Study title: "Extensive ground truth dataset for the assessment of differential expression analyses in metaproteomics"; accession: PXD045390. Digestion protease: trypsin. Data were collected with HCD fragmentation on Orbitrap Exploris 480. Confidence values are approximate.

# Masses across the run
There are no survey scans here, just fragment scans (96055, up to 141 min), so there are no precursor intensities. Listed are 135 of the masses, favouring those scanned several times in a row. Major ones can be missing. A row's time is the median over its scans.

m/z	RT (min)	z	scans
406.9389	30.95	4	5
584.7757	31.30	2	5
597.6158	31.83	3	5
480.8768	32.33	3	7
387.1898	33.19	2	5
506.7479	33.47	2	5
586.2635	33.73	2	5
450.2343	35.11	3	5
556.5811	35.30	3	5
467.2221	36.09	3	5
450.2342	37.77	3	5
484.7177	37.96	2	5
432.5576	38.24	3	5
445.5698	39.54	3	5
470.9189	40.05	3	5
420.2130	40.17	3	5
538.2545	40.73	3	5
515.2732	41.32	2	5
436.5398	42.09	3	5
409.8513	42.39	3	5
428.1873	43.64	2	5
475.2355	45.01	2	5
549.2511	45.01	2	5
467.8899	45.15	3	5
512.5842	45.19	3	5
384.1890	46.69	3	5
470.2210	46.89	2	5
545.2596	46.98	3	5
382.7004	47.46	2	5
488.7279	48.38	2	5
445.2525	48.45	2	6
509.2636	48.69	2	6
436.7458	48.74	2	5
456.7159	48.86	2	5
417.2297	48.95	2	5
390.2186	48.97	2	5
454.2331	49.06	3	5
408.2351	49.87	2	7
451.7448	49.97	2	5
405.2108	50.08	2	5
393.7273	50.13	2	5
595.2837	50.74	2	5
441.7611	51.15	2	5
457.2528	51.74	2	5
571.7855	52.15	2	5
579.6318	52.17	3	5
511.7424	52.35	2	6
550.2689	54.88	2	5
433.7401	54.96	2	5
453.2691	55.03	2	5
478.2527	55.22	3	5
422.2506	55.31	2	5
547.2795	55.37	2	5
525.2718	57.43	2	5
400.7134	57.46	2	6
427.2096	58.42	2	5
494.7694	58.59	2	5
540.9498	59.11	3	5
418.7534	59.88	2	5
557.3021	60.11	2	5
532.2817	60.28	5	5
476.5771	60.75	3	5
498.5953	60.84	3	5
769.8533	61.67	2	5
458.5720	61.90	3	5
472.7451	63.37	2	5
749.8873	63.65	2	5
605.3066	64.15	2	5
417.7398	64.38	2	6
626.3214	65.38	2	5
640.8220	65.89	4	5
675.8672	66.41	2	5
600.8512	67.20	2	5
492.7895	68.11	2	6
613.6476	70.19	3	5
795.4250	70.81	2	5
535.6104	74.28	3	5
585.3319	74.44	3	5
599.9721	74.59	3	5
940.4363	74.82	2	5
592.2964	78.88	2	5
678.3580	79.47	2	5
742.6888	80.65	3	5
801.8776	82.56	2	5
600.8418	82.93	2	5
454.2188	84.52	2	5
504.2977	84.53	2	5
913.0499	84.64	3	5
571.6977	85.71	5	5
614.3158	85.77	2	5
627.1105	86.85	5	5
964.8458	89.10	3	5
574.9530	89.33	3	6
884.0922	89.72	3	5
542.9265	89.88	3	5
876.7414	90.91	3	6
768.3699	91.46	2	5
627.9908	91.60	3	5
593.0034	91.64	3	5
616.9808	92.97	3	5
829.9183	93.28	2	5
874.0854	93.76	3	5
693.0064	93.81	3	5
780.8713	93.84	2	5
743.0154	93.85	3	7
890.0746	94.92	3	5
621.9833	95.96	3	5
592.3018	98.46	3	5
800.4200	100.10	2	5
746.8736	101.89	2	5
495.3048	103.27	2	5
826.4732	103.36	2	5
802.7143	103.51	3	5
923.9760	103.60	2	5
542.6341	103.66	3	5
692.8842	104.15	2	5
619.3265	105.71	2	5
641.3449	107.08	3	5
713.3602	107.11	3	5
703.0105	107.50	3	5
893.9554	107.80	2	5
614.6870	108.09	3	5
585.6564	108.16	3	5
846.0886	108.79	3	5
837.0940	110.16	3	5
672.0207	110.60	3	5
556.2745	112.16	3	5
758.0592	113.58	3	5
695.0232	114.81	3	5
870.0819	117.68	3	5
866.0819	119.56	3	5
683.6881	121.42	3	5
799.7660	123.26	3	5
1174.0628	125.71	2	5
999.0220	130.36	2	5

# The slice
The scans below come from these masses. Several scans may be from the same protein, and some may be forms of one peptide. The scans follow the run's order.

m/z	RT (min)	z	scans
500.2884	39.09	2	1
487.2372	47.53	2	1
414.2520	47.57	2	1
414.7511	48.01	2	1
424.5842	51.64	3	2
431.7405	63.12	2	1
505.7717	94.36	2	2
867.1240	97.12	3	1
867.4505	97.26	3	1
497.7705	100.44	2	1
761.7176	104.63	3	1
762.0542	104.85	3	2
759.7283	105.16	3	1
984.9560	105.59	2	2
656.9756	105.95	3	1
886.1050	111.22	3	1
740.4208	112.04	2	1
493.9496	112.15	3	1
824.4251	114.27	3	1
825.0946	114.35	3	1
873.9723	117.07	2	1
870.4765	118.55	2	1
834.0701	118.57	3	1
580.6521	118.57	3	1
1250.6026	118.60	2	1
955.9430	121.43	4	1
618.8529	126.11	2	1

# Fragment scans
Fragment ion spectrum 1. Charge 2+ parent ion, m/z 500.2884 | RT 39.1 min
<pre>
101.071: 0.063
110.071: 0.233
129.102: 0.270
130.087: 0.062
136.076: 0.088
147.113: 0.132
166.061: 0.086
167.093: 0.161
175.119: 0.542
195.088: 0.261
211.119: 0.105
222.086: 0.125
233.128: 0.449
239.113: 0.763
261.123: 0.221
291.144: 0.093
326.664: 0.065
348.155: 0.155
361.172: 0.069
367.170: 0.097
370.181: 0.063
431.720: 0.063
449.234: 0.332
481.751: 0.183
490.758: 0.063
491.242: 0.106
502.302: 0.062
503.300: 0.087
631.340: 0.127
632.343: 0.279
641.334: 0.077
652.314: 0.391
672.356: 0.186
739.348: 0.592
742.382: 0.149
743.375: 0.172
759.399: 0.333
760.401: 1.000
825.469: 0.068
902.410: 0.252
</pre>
Plausible peptides:
1) AGNRLEIAR (confidence 90%)
Ions assigned: y1 (175.119); b6 (641.334); b8 (825.469); a2 (101.071)

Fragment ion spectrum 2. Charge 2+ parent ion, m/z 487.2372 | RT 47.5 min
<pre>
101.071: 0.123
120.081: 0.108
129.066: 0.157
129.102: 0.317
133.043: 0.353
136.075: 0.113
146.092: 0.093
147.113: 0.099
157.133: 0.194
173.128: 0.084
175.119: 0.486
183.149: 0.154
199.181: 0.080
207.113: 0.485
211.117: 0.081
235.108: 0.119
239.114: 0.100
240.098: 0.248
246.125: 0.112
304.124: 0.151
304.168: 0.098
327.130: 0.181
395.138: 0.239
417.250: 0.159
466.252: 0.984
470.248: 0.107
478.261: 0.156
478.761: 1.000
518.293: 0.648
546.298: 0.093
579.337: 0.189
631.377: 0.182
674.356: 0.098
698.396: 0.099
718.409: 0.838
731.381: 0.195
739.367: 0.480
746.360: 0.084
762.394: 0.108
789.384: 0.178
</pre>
Plausible peptides:
1) SFC[Carbamidomethyl]IPGHR (confidence 95%)
Ions assigned: y1 (175.119); y4 (466.252); y5 (579.337); y6 (739.367); b2 (235.108); b3 (395.138); a2 (207.113); imm. F (120.081); imm. C(cam) (133.043)

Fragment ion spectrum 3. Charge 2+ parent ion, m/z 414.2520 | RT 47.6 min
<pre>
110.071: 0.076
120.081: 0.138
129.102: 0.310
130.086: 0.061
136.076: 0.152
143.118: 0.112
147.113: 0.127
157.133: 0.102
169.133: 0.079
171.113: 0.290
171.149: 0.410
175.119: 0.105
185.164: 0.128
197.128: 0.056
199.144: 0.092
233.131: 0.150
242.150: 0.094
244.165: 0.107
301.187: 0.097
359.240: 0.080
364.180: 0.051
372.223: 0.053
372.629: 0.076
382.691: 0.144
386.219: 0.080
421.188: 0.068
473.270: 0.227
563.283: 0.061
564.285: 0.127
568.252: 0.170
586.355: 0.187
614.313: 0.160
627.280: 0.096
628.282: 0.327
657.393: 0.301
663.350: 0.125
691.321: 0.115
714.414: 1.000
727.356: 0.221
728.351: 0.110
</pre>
Plausible peptides:
1) LGAITAGPK (confidence 99%)
Ions assigned: y1 (147.113); y2 (244.165); y3 (301.187); y4 (372.223); y5 (473.270); y6 (586.355); y7 (657.393); y8 (714.414); b2 (171.113); b3 (242.150); y1-H2O (129.102); y1-NH3 (130.086); a2 (143.118)

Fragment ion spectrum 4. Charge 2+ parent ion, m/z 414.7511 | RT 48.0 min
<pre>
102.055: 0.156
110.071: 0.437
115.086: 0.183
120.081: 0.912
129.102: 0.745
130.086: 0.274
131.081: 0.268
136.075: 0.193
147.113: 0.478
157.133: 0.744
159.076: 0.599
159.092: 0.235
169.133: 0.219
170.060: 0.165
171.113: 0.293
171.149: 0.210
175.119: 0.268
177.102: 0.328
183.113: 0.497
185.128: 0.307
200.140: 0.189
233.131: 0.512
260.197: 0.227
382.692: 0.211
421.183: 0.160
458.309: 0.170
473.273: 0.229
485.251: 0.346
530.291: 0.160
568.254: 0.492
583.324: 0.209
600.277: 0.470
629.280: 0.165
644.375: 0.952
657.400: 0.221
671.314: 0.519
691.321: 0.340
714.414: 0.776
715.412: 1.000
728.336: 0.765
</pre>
Plausible peptides:
1) LGAITAGPK picked at isotope +1 (confidence 75%)
2) IAGEVIAR (confidence 10%)
Different peptides fit this precursor.
Ions assigned for the leading candidate: y1 (147.113); y5 (473.273); y8 (714.414); b2 (171.113); y1-H2O (129.102); y1-NH3 (130.086); y8 isotope (715.412)

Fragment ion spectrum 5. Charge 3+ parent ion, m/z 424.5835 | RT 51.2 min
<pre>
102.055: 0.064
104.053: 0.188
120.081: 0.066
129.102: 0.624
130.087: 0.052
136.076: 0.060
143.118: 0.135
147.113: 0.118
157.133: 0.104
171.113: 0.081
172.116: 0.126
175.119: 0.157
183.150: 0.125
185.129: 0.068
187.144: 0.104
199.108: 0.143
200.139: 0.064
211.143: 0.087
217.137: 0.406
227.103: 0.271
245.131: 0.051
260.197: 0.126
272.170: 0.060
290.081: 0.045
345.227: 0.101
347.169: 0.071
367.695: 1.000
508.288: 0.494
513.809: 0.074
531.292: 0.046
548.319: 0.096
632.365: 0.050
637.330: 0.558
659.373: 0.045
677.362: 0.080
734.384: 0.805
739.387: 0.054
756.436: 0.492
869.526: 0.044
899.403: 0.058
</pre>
Plausible peptides:
1) MIAAKPNSLVAR picked at isotope +1 (confidence 75%)
Ions assigned: y1 (175.119); y3 (345.227); y6 (659.373); y7 (756.436); y10++ (513.809); b2 (245.131); a2 (217.137); imm. M (104.053)

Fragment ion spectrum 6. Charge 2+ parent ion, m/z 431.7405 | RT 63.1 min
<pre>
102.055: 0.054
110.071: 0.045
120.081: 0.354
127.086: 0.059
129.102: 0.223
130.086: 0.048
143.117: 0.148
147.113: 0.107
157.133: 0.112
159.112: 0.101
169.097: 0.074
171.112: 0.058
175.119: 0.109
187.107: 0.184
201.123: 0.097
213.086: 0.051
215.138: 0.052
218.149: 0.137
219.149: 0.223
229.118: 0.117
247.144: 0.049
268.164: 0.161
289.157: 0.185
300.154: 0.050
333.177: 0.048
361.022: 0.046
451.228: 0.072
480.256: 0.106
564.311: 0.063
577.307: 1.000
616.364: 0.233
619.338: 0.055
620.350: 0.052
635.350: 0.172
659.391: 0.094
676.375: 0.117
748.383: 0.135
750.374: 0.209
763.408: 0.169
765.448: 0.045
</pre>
Plausible peptides:
1) VSVPSAFR (confidence 99%)
Ions assigned: y1 (175.119); y4 (480.256); y5 (577.307); y5++ (289.157); y6 (676.375); y7 (763.408); b2 (187.107); b2-H2O (169.097); b3-H2O (268.164); a2 (159.112); imm. F (120.081)

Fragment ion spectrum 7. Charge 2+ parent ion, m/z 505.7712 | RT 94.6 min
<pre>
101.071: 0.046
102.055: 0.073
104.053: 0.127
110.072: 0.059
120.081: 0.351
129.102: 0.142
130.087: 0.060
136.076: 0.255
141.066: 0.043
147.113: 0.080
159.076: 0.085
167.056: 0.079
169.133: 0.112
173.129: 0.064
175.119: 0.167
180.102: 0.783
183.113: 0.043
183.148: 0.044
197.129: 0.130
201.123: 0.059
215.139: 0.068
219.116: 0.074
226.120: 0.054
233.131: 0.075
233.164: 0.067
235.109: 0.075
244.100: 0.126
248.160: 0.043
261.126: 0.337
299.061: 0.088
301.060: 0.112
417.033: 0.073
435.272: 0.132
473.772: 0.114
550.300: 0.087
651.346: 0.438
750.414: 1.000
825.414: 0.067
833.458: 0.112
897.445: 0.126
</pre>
Plausible peptides:
1) LM[Oxidation]VTDFIR (confidence 99%)
Ions assigned: y1 (175.119); y3 (435.272); y4 (550.300); y5 (651.346); y6 (750.414); y7 (897.445); b2 (261.126); b2-CH4SO (197.129); a2 (233.131); prec-CH4SO++ (473.772); internal VT-CO (173.129); internal VT-H2O (183.113); internal VT (201.123); imm. M (104.053); imm. F (120.081)

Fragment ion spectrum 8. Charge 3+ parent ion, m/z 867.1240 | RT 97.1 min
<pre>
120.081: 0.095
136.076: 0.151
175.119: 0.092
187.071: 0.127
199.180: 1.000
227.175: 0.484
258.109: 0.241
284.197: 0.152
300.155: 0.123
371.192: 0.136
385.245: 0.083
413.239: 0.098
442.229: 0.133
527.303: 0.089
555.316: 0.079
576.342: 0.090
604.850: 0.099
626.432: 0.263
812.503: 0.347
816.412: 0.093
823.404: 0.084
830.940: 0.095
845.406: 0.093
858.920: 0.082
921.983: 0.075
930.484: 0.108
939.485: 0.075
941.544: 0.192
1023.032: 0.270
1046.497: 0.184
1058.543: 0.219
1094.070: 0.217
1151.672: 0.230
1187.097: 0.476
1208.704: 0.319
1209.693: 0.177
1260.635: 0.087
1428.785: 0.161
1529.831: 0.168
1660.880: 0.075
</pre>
Plausible peptides:
1) LLGEAAGQQAMTGYGPIEGEPLLRK (confidence 99%)
Ions assigned: y5 (626.432); y7 (812.503); y8 (941.544); y10 (1151.672); y10++ (576.342); y11 (1208.704); y11++ (604.850); y13 (1428.785); y14 (1529.831); y15 (1660.880); y15++ (830.940); y17++ (930.484); y19++ (1023.032); y20++ (1058.543); y21++ (1094.070); y23++ (1187.097); b2 (227.175); b3 (284.197); b4 (413.239); b6 (555.316); b10 (939.485); y17-NH3++ (921.983); a2 (199.180); a4 (385.245); internal GE (187.071); internal GEA (258.109); internal LGE (300.155); internal LGEA (371.192); imm. Y (136.076)

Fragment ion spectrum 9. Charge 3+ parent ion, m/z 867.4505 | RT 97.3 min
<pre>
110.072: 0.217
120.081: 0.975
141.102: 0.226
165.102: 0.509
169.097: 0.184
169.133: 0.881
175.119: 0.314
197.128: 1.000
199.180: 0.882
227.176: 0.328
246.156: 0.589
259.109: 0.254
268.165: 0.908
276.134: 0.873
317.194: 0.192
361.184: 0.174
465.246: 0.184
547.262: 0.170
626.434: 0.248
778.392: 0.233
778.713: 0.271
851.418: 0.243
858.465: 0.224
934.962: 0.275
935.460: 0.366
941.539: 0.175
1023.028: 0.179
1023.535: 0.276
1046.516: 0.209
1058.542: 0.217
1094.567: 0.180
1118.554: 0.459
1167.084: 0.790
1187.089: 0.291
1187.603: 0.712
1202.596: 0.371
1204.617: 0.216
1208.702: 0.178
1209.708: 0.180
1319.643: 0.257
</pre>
Plausible peptides:
1) LLGEAAGQQAMTGYGPIEGEPLLRK picked at isotope +1 (confidence 40%)
2) LLGEAAGQQ[Deamidated]AMTGYGPIEGEPLLRK (confidence 15%)
3) LLGEAAGQ[Deamidated]QAMTGYGPIEGEPLLRK (confidence 15%)
Ions assigned for the leading candidate: y5 (626.434); y8 (941.539); y11 (1208.702); y19++ (1023.028); y20++ (1058.542); y23++ (1187.089); b2 (227.176); b9-NH3 (851.418); a2 (199.180); y19++ isotope (1023.535); y11 isotope (1209.708)

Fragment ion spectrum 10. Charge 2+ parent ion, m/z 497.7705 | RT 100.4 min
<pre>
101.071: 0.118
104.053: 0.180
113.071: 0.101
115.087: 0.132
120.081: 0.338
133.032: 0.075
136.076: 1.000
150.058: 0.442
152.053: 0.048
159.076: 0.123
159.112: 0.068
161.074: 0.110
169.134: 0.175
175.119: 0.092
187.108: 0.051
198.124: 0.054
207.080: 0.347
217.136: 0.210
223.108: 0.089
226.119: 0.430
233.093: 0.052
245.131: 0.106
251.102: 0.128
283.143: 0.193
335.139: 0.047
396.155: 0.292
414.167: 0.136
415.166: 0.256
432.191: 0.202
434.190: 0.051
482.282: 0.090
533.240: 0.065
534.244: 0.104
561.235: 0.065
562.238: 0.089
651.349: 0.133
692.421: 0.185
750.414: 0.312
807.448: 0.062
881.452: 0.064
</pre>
Compared with scan 7, the neutral mass is about 16.00 Da lighter. Shared peaks include scan 7's y1, y5 and y6. Shifted by that mass: scan 7's b2 to 245.131, y7 to 881.452.
Plausible peptides:
1) LMVTDFIR (confidence 98%)
Ions assigned: y1 (175.119); y5 (651.349); y6 (750.414); y7 (881.452); b2 (245.131); a2 (217.136); imm. M (104.053); imm. F (120.081)
Looks chimeric with: YSYFPQGM, 2+, precursor 496.71. Ions: y1 (150.058); y2 (207.080); b2 (251.102); y3 (335.139); b3 (414.167); y4 (432.191); b4 (561.235)

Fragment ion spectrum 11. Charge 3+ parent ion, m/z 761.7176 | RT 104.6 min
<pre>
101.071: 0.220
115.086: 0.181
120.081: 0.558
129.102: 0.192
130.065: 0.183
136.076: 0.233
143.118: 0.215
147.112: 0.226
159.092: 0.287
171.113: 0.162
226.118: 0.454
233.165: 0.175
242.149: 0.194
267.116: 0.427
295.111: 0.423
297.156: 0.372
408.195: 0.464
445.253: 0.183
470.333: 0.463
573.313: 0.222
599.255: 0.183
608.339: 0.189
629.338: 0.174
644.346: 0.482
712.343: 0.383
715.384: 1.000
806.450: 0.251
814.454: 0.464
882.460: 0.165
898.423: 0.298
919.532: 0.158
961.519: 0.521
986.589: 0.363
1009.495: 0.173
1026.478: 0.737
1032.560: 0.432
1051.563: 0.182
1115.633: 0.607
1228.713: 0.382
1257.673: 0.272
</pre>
Plausible peptides:
1) ADHFQLWQPQAFVAAQAQAR (confidence 99%)
Ions assigned: y4 (445.253); y5 (573.313); y6 (644.346); y7 (715.384); y8 (814.454); y9 (961.519); y10 (1032.560); y12 (1257.673); y12++ (629.338); b5 (599.255); b6 (712.343); b7 (898.423); b8 (1026.478); internal VA-CO (143.118); internal VA (171.113); internal QP (226.118); internal QL (242.149); internal PQA (297.156); imm. Q (101.071); imm. F (120.081); imm. W (159.092)
Looks chimeric with: M[Oxidation]FLESNTLTPILK, 2+, precursor 761.91. Ions: y1 (147.112); b2 (295.111); b3 (408.195); y4 (470.333); y9 (986.589); y10 (1115.633); y11 (1228.713)

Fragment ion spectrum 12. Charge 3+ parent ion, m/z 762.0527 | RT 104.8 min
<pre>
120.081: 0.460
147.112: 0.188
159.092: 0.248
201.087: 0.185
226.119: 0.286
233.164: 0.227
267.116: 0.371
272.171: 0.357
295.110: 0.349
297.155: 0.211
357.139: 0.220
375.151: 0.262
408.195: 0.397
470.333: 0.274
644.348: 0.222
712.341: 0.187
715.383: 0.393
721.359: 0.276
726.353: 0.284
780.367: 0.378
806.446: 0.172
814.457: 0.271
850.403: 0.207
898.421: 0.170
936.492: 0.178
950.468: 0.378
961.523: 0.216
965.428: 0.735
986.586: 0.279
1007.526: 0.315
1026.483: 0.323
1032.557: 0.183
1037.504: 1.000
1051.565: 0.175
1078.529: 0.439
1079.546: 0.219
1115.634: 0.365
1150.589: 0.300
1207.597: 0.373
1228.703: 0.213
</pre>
Plausible peptides:
1) ADHFQLWQPQAFVAAQAQAR picked at isotope +1 (confidence 90%)
Ions assigned: y6 (644.348); y7 (715.383); y8 (814.457); y9 (961.523); y10 (1032.557); b6 (712.341); b7 (898.421); b8 (1026.483); b12-H2O++ (726.353); internal PQA (297.155); imm. F (120.081); imm. W (159.092)

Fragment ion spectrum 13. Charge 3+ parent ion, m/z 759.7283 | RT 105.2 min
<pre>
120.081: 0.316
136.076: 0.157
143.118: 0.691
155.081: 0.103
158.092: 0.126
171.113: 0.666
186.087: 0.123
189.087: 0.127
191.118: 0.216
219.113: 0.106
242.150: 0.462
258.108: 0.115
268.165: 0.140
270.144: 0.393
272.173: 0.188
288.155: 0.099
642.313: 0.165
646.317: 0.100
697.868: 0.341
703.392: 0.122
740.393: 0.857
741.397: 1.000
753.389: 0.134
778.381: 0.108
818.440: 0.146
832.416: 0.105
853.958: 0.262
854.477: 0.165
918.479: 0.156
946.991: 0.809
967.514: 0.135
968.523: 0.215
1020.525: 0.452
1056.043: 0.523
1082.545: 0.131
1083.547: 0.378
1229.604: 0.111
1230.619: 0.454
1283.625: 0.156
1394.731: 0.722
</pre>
Plausible peptides: no reliable match

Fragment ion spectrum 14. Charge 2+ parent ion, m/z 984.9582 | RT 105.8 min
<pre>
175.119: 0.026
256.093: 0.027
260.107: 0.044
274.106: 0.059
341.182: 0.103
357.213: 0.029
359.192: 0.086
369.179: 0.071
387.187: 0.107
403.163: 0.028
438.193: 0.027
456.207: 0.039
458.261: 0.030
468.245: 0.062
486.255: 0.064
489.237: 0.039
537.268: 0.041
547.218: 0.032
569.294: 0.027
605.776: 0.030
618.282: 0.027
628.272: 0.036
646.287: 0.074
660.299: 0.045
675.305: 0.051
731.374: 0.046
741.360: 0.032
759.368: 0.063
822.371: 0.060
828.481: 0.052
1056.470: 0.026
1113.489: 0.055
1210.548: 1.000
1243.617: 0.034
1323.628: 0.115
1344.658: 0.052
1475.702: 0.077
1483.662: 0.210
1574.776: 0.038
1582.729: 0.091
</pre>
Plausible peptides:
1) ESGIVC[Carbamidomethyl]LPGAYFGEGQER (confidence 99%)
Ions assigned: y1 (175.119); y4 (489.237); y5 (618.282); y6 (675.305); y7 (822.371); y9 (1056.470); y10 (1113.489); y11 (1210.548); y11++ (605.776); y12 (1323.628); y13 (1483.662); y14 (1582.729); b3 (274.106); b4 (387.187); b5 (486.255); b6 (646.287); b7 (759.368); b3-H2O (256.093); b4-H2O (369.179); b5-H2O (468.245); b6-H2O (628.272); b7-H2O (741.360); a4 (359.192); a5 (458.261); a7 (731.374); internal VC[Carbamidomethyl] (260.107); internal SGIV (357.213)

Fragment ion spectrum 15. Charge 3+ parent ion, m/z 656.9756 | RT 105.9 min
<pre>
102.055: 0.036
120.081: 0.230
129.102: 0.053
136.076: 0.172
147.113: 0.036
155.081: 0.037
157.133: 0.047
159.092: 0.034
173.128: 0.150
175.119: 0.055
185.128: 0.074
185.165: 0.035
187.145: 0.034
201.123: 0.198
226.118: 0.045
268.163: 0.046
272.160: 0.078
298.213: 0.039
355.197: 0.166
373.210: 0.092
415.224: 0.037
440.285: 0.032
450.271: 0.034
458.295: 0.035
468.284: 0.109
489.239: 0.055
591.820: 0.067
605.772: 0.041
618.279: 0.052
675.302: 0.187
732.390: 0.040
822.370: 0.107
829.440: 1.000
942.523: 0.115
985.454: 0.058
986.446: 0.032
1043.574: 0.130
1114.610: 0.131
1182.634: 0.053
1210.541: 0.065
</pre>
Same neutral mass as scan 14, in a different charge state and at about the same time. Shared peaks include scan 14's y1, y4, y5, y6, y7, y11 and y11++.
Plausible peptides:
1) ESGIVC[Carbamidomethyl]LPGAYFGEGQER (confidence 90%)
Ions assigned: y1 (175.119); y4 (489.239); y5 (618.279); y6 (675.302); y7 (822.370); y11 (1210.541); y11++ (605.772); a1 (102.055); internal PGA (226.118); internal LPG (268.163); imm. F (120.081); imm. Y (136.076)
Looks chimeric with: SLATLPSLDELR, 2+, precursor 657.87. Ions: b2 (201.123); b3 (272.160); y6 (732.390); y7 (829.440); y8 (942.523); y9 (1043.574); y10 (1114.610)

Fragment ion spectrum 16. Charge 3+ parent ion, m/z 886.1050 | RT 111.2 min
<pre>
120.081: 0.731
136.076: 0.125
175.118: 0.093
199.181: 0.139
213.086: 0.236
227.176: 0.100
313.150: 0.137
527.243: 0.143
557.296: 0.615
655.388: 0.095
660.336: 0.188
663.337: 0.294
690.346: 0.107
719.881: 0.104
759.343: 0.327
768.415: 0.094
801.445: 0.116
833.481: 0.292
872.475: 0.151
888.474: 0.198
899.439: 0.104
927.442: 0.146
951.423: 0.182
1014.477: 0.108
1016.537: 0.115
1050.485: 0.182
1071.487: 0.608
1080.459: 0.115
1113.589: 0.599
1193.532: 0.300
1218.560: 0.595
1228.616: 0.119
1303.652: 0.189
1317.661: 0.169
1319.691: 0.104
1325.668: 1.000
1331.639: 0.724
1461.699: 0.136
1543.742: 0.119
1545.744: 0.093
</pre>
Plausible peptides:
1) RLVDC[Carbamidomethyl]DPASGFLPDPGSAEAALAAGAK (confidence 90%)
Ions assigned: y9 (801.445); y10 (872.475); y12 (1016.537); y13 (1113.589); y13++ (557.296); y14 (1228.616); y15 (1325.668); y15++ (663.337); y16++ (719.881); b6 (759.343); b8 (927.442); b10 (1071.487); b11 (1218.560); b12 (1331.639); b10-H2O++ (527.243); a8 (899.439); a12 (1303.652); internal DP (213.086); internal PASG (313.150); imm. F (120.081)
Looks chimeric with: HFPPDGAWDGLPSQVVC[Carbamidomethyl]TGIESER, 3+, precursor 885.42. Ions: y1 (175.118); y6 (690.346); y8 (951.423); y9 (1050.485); b10 (1080.459); b11 (1193.532); y13 (1461.699)

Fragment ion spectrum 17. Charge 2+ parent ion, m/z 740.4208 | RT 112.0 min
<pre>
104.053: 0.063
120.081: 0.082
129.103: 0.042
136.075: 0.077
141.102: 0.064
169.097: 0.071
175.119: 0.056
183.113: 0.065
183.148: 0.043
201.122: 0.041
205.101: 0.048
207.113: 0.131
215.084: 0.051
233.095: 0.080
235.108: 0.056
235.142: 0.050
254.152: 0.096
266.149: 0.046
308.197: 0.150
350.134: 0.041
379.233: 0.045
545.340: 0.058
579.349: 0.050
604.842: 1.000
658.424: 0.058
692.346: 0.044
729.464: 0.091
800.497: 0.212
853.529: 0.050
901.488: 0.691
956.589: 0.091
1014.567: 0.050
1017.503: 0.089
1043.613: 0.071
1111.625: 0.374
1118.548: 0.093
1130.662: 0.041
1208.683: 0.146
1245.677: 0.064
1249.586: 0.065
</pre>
Plausible peptides:
1) LSAPPIPSVVAWSR (confidence 90%)
Ions assigned: y1 (175.119); y8 (901.488); y9 (1014.567); y10 (1111.625); y11 (1208.683); y11++ (604.842); b2 (201.122); b6 (579.349); b2-H2O (183.113); b3-H2O (254.152); internal AP-CO (141.102); internal AP (169.097); internal APP (266.149); internal PPI (308.197); internal APPI (379.233)
Looks chimeric with: SFDSSGVAAISGLIR, 2+, precursor 740.40. Ions: b2 (235.108); b3 (350.134); y5 (545.340); y6 (658.424); y7 (729.464); y8 (800.497); y10 (956.589); y11 (1043.613); y13 (1245.677)

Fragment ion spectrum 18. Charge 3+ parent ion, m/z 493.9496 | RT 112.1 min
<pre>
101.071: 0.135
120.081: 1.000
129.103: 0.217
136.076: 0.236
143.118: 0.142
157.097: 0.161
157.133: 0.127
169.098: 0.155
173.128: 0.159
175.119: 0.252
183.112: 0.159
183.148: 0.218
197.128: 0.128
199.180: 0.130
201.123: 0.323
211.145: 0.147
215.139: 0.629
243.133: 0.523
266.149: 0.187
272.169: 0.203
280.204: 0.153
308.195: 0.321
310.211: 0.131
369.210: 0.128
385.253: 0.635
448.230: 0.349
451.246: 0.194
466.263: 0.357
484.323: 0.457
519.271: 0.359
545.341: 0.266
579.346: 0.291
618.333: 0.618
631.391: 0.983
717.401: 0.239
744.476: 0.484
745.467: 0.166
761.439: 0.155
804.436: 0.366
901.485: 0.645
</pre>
The same neutral mass as scan 17, in a different charge state and at about the same time. Recurring here: that scan's b2, b6, y1 and y8.
Plausible peptides:
1) LSAPPIPSVVAWSR (confidence 99%)
Ions assigned: y1 (175.119); y3 (448.230); y4 (519.271); y5 (618.333); y6 (717.401); y7 (804.436); y8 (901.485); y8++ (451.246); b2 (201.123); b4 (369.210); b5 (466.263); b6 (579.346); b2-H2O (183.112); a2 (173.128); internal APP (266.149); internal PPI (308.195)

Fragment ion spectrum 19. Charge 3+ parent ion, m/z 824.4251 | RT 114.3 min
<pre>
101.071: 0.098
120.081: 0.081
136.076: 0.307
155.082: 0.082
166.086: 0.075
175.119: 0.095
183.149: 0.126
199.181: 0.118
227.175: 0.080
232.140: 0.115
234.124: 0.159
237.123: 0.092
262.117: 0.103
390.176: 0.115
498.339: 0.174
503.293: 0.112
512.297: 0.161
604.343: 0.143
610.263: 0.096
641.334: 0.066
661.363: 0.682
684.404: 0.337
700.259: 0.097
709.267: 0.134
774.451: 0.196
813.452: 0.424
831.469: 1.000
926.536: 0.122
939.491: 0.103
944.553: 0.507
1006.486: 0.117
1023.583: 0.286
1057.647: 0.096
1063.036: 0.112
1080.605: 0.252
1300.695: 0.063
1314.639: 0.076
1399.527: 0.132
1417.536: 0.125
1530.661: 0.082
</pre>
Compared with scan 8, this peptide measures about 128.10 Da lighter. Shared peaks include scan 8's b2 and b10. Shifted by that mass, divided by the ion's charge: that scan's y5 to 498.339 (y4 here), y7 to 684.404 (y6 here), y8 to 813.452 (y7 here), y10 to 1023.583 (y9 here), y10++ to 512.297 (y9++ here).
Plausible peptides:
1) LLGEAAGQQAMTGYGPIEGEPLLR (confidence 90%)
Ions assigned: y1 (175.119); y4 (498.339); y6 (684.404); y7 (813.452); y8 (926.536); y9 (1023.583); y9++ (512.297); y10 (1080.605); y12 (1300.695); b2 (227.175); b10 (939.491); y9-H2O++ (503.293); a2 (199.181); imm. Q (101.071); imm. Y (136.076)
Looks chimeric with: NFQGYTTDDC[Carbamidomethyl]NTLIGLGTSAIGR, 3+, precursor 825.38. Ions: y2 (232.140); b2 (262.117); b3 (390.176); y6 (604.343); b5 (610.263); y7 (661.363); y8 (774.451); y9 (831.469); y10 (944.553); b12 (1417.536)

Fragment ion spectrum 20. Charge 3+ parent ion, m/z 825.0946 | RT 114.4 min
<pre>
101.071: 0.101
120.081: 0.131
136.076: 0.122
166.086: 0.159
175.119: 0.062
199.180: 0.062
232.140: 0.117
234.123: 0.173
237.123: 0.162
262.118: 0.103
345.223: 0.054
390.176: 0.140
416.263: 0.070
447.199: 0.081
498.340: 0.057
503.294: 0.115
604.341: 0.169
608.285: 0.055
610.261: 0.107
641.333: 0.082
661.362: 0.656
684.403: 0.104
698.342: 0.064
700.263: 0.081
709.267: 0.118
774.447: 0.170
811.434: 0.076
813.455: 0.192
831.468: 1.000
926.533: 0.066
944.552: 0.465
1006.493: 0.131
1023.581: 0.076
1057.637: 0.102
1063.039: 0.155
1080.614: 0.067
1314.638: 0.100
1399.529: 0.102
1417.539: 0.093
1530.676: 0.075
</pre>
Plausible peptides:
1) LLGEAAGQQAMTGYGPIEGEPLLR picked at isotope +2 (confidence 90%)
Ions assigned: y1 (175.119); y4 (498.340); y6 (684.403); y7 (813.455); y8 (926.533); y9 (1023.581); y10 (1080.614); y9-H2O++ (503.294); a2 (199.180); imm. Q (101.071); imm. Y (136.076)

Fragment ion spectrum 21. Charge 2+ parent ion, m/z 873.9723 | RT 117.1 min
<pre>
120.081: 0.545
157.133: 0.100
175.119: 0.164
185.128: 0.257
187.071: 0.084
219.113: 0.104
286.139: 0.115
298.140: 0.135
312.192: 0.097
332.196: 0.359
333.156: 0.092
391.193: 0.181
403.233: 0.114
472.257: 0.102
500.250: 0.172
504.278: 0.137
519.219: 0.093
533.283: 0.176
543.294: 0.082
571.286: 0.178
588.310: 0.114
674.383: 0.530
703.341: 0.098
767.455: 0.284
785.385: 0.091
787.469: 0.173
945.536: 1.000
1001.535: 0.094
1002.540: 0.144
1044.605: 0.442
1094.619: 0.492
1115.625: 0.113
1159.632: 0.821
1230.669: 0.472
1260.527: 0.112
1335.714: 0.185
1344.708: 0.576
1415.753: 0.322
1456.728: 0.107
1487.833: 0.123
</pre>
Plausible peptides:
1) LAFANADVASIGLLSER (confidence 99%)
Ions assigned: y1 (175.119); y3 (391.193); y4 (504.278); y6 (674.383); y7 (787.469); y9 (945.536); y10 (1044.605); y11 (1159.632); y12 (1230.669); y13 (1344.708); y14 (1415.753); b2 (185.128); b3 (332.196); b4 (403.233); b6 (588.310); b7 (703.341); b5-NH3 (500.250); b6-NH3 (571.286); b8-NH3 (785.385); a2 (157.133); internal AD (187.071); internal AF (219.113); internal ADV (286.139); internal FAN (333.156); imm. F (120.081)

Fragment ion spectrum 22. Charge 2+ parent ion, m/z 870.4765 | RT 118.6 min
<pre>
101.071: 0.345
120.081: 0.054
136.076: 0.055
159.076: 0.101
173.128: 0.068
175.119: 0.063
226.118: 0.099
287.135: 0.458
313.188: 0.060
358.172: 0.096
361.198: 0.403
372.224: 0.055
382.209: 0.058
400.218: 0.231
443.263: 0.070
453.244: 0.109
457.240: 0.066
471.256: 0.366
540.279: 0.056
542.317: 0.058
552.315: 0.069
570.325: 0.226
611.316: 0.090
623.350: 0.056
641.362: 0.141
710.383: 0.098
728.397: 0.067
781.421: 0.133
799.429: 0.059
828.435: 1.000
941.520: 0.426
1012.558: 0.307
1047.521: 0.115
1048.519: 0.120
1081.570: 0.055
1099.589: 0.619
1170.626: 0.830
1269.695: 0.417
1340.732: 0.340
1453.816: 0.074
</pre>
Plausible peptides:
1) SAQIAVASAIPALADWR (confidence 99%)
Ions assigned: y1 (175.119); y2 (361.198); y7 (828.435); y8 (941.520); y9 (1012.558); y10 (1099.589); y11 (1170.626); y12 (1269.695); y13 (1340.732); y14 (1453.816); b2 (159.076); b3 (287.135); b4 (400.218); b5 (471.256); b6 (570.325); b7 (641.362); b8 (728.397); b9 (799.429); y10-H2O (1081.570); b4-H2O (382.209); b5-H2O (453.244); b6-H2O (552.315); b7-H2O (623.350); b8-H2O (710.383); b9-H2O (781.421); a4 (372.224); a5 (443.263); internal AQI (313.188); imm. Q (101.071)

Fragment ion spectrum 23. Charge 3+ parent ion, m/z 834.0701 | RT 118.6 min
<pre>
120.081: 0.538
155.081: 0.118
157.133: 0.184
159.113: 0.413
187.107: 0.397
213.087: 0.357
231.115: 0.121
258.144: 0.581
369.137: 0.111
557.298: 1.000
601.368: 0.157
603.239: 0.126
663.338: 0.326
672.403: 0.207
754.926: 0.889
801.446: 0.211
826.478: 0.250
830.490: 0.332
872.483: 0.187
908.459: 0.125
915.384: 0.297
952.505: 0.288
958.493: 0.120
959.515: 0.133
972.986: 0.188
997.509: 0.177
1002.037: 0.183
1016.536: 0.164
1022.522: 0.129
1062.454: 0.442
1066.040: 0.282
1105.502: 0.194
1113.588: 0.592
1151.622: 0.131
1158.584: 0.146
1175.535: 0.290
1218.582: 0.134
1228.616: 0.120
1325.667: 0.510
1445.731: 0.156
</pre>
Compared with scan 16, this peptide measures about 156.10 Da lighter. Shared peaks include that scan's y9, y10, y12, y13, y13++, y14, y15 and y15++. Moved by the same mass: that scan's b6 to 603.239 (b5 here), b10 to 915.384 (b9 here), b11 to 1062.454 (b10 here), b12 to 1175.535 (b11 here).
Plausible peptides:
1) LVDC[Carbamidomethyl]DPASGFLPDPGSAEAALAAGAK (confidence 90%)
Ions assigned: y7 (601.368); y8 (672.403); y9 (801.446); y10 (872.483); y11 (959.515); y12 (1016.536); y13 (1113.588); y13++ (557.298); y14 (1228.616); y15 (1325.667); y15++ (663.338); b5 (603.239); b9 (915.384); b10 (1062.454); b11 (1175.535); y3-NH3 (258.144); internal PG (155.081); internal DP (213.087); imm. F (120.081)

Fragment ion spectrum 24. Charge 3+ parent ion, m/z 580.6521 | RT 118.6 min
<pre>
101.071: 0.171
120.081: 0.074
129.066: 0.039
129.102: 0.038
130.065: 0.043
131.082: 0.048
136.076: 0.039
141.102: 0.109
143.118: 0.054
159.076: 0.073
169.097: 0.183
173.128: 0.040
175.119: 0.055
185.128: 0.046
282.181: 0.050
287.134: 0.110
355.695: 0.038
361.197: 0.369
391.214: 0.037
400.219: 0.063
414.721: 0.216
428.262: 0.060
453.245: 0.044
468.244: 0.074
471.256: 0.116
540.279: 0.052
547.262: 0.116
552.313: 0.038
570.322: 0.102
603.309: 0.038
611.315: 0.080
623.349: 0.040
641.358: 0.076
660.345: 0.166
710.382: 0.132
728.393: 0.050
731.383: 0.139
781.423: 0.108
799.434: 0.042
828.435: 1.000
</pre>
Same neutral mass as scan 22, at another charge and at about the same time. The peaks in common include that scan's b5, b6, b7, b8, b9, y1, y2 and y7.
Plausible peptides:
1) SAQIAVASAIPALADWR (confidence 99%)
Ions assigned: y1 (175.119); y2 (361.197); y4 (547.262); y5 (660.345); y6 (731.383); y7 (828.435); y7++ (414.721); b2 (159.076); b3 (287.134); b4 (400.219); b5 (471.256); b6 (570.322); b7 (641.358); b8 (728.393); b9 (799.434); b5-H2O (453.245); b6-H2O (552.313); b7-H2O (623.349); b8-H2O (710.382); b9-H2O (781.423); a2 (131.082); internal PA-CO (141.102); internal PA (169.097); internal IA (185.128); internal AIP (282.181); internal PALAD (468.244); imm. Q (101.071)

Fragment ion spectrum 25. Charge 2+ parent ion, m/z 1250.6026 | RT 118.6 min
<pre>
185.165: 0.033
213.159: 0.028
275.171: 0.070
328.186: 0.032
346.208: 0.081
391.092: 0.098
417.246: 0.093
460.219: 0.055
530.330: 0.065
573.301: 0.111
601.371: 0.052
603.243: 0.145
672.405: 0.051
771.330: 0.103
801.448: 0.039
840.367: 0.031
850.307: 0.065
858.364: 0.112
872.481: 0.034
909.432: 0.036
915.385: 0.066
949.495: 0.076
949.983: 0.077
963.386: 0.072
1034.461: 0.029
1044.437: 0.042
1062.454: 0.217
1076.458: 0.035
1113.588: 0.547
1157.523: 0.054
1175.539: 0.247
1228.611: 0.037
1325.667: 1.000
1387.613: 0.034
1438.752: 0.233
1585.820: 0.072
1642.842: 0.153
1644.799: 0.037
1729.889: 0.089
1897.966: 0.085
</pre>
Same neutral mass as scan 23, at another charge and at about the same time. Recurring here: scan 23's b11, y7, y8, y9, y10, y13, y14 and y15.
Plausible peptides:
1) LVDC[Carbamidomethyl]DPASGFLPDPGSAEAALAAGAK (confidence 99%)
Ions assigned: y3 (275.171); y4 (346.208); y5 (417.246); y6 (530.330); y7 (601.371); y8 (672.405); y9 (801.448); y10 (872.481); y13 (1113.588); y14 (1228.611); y15 (1325.667); y16 (1438.752); y17 (1585.820); y18 (1642.842); y19 (1729.889); y21 (1897.966); b2 (213.159); b3 (328.186); b5 (603.243); b7 (771.330); b8 (858.364); b9 (915.385); b10 (1062.454); b11 (1175.539); b13 (1387.613); b10-H2O (1044.437); b11-H2O (1157.523); a2 (185.165); a10 (1034.461); internal DC[Carbamidomethyl]D (391.092); internal PASGF (460.219); internal PASGFL (573.301)

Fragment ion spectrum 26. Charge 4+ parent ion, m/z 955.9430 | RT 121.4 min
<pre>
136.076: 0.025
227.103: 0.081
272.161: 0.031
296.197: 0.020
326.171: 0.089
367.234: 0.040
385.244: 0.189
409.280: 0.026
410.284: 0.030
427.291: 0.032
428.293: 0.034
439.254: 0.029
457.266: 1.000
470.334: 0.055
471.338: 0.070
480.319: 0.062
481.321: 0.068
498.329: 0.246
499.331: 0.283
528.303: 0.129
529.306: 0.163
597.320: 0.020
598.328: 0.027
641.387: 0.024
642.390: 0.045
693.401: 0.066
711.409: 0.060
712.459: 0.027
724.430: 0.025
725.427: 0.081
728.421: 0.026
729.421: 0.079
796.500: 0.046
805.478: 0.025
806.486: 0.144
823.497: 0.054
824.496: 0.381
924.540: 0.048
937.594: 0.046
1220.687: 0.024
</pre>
Plausible peptides: no peptide assigned

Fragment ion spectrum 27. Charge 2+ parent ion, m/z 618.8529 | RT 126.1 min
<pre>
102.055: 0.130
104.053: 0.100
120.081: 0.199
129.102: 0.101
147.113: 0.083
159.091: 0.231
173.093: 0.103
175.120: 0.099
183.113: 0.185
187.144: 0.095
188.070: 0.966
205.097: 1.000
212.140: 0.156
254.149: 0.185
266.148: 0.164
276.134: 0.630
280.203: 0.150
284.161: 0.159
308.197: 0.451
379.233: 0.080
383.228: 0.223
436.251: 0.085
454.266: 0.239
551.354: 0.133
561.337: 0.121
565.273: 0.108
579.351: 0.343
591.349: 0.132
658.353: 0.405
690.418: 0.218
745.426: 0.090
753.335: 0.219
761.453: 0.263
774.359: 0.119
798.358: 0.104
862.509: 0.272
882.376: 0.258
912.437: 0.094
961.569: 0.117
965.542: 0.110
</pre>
Relative to scan 18, this peptide measures about 243.14 Da lighter. Shared peaks include scan 18's b6. Moved by the same mass: that scan's y3 to 205.097 (y1 here), y4 to 276.134 (y2 here), y8 to 658.353 (y6 here).
Plausible peptides:
1) LSAPPIPSVVAW (confidence 90%)
Ions assigned: y1 (205.097); y2 (276.134); y6 (658.353); y9 (965.542); b6 (579.351); b9 (862.509); b10 (961.569); b2-H2O (183.113); b3-H2O (254.149); b6-H2O (561.337); b8-H2O (745.426); a6 (551.354); internal APP (266.148); internal PSV (284.161); internal PPI (308.197); internal APPI (379.233); internal PSVV (383.228); internal PSVVA (454.266); internal PPIPSV (591.349); imm. W (159.091)

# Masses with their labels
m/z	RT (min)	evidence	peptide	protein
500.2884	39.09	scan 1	AGNRLEIAR	aspartate transaminase (Q1M7E1)
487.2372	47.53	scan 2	SFC[Carbamidomethyl]IPGHR	aspartate transaminase (Q1M7E1)
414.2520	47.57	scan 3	LGAITAGPK	aspartate transaminase (Q1M7E1)
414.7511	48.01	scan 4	LGAITAGPK picked at isotope +1 (uncertain)	aspartate transaminase (Q1M7E1), if the peptide is right
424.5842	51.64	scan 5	MIAAKPNSLVAR picked at isotope +1 (uncertain)	aspartate transaminase (Q1M7E1), if the peptide is right
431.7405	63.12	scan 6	VSVPSAFR	mraZ
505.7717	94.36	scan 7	LM[Oxidation]VTDFIR	mraZ
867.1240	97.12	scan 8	LLGEAAGQQAMTGYGPIEGEPLLRK	aspartate transaminase (Q1M7E1)
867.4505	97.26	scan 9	LLGEAAGQQAMTGYGPIEGEPLLRK picked at isotope +1 (only a guess)	aspartate transaminase (Q1M7E1), if the peptide is right
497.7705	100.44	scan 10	LMVTDFIR	mraZ
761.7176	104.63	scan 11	ADHFQLWQPQAFVAAQAQAR	mraZ
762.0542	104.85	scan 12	ADHFQLWQPQAFVAAQAQAR picked at isotope +1	mraZ
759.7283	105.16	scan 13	unknown	-
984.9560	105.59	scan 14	ESGIVC[Carbamidomethyl]LPGAYFGEGQER	aspartate transaminase (Q1M7E1)
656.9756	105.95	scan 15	ESGIVC[Carbamidomethyl]LPGAYFGEGQER	aspartate transaminase (Q1M7E1)
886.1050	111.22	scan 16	RLVDC[Carbamidomethyl]DPASGFLPDPGSAEAALAAGAK	aspartate transaminase (Q1M7E1)
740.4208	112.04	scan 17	LSAPPIPSVVAWSR	aspartate transaminase (Q1M7E1)
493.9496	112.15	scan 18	LSAPPIPSVVAWSR	aspartate transaminase (Q1M7E1)
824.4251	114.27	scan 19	LLGEAAGQQAMTGYGPIEGEPLLR	aspartate transaminase (Q1M7E1)
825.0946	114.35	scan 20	LLGEAAGQQAMTGYGPIEGEPLLR picked at isotope +2	aspartate transaminase (Q1M7E1)
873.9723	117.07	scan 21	LAFANADVASIGLLSER	aspartate transaminase (Q1M7E1)
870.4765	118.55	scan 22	SAQIAVASAIPALADWR	aspartate transaminase (Q1M7E1)
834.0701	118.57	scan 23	LVDC[Carbamidomethyl]DPASGFLPDPGSAEAALAAGAK	aspartate transaminase (Q1M7E1)
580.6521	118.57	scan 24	SAQIAVASAIPALADWR	aspartate transaminase (Q1M7E1)
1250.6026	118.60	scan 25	LVDC[Carbamidomethyl]DPASGFLPDPGSAEAALAAGAK	aspartate transaminase (Q1M7E1)
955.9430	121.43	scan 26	unknown	-
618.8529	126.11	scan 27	LSAPPIPSVVAW	aspartate transaminase (Q1M7E1)

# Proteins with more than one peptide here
- Scans 1, 2, 3, 8, 14, 15, 16, 17, 18, 19, 20, 21, 22, 23, 24, 25 and 27: 12 peptides of aspartate transaminase (pRL100365, Q1M7E1, Rhizobium johnstonii). These scans cover residues 13-26, 54-78, 143-169, 242-258, 277-302, 348-365 and 369-385 of its 387 residues. Scans 4, 5 and 9 may belong here too.
- Scans 6, 7, 10, 11 and 12: 3 peptides of Transcriptional regulator MraZ (mraZ, Q1ME24, Rhizobium johnstonii). These scans cover residues 18-25, 94-101 and 116-135 of its 145 residues.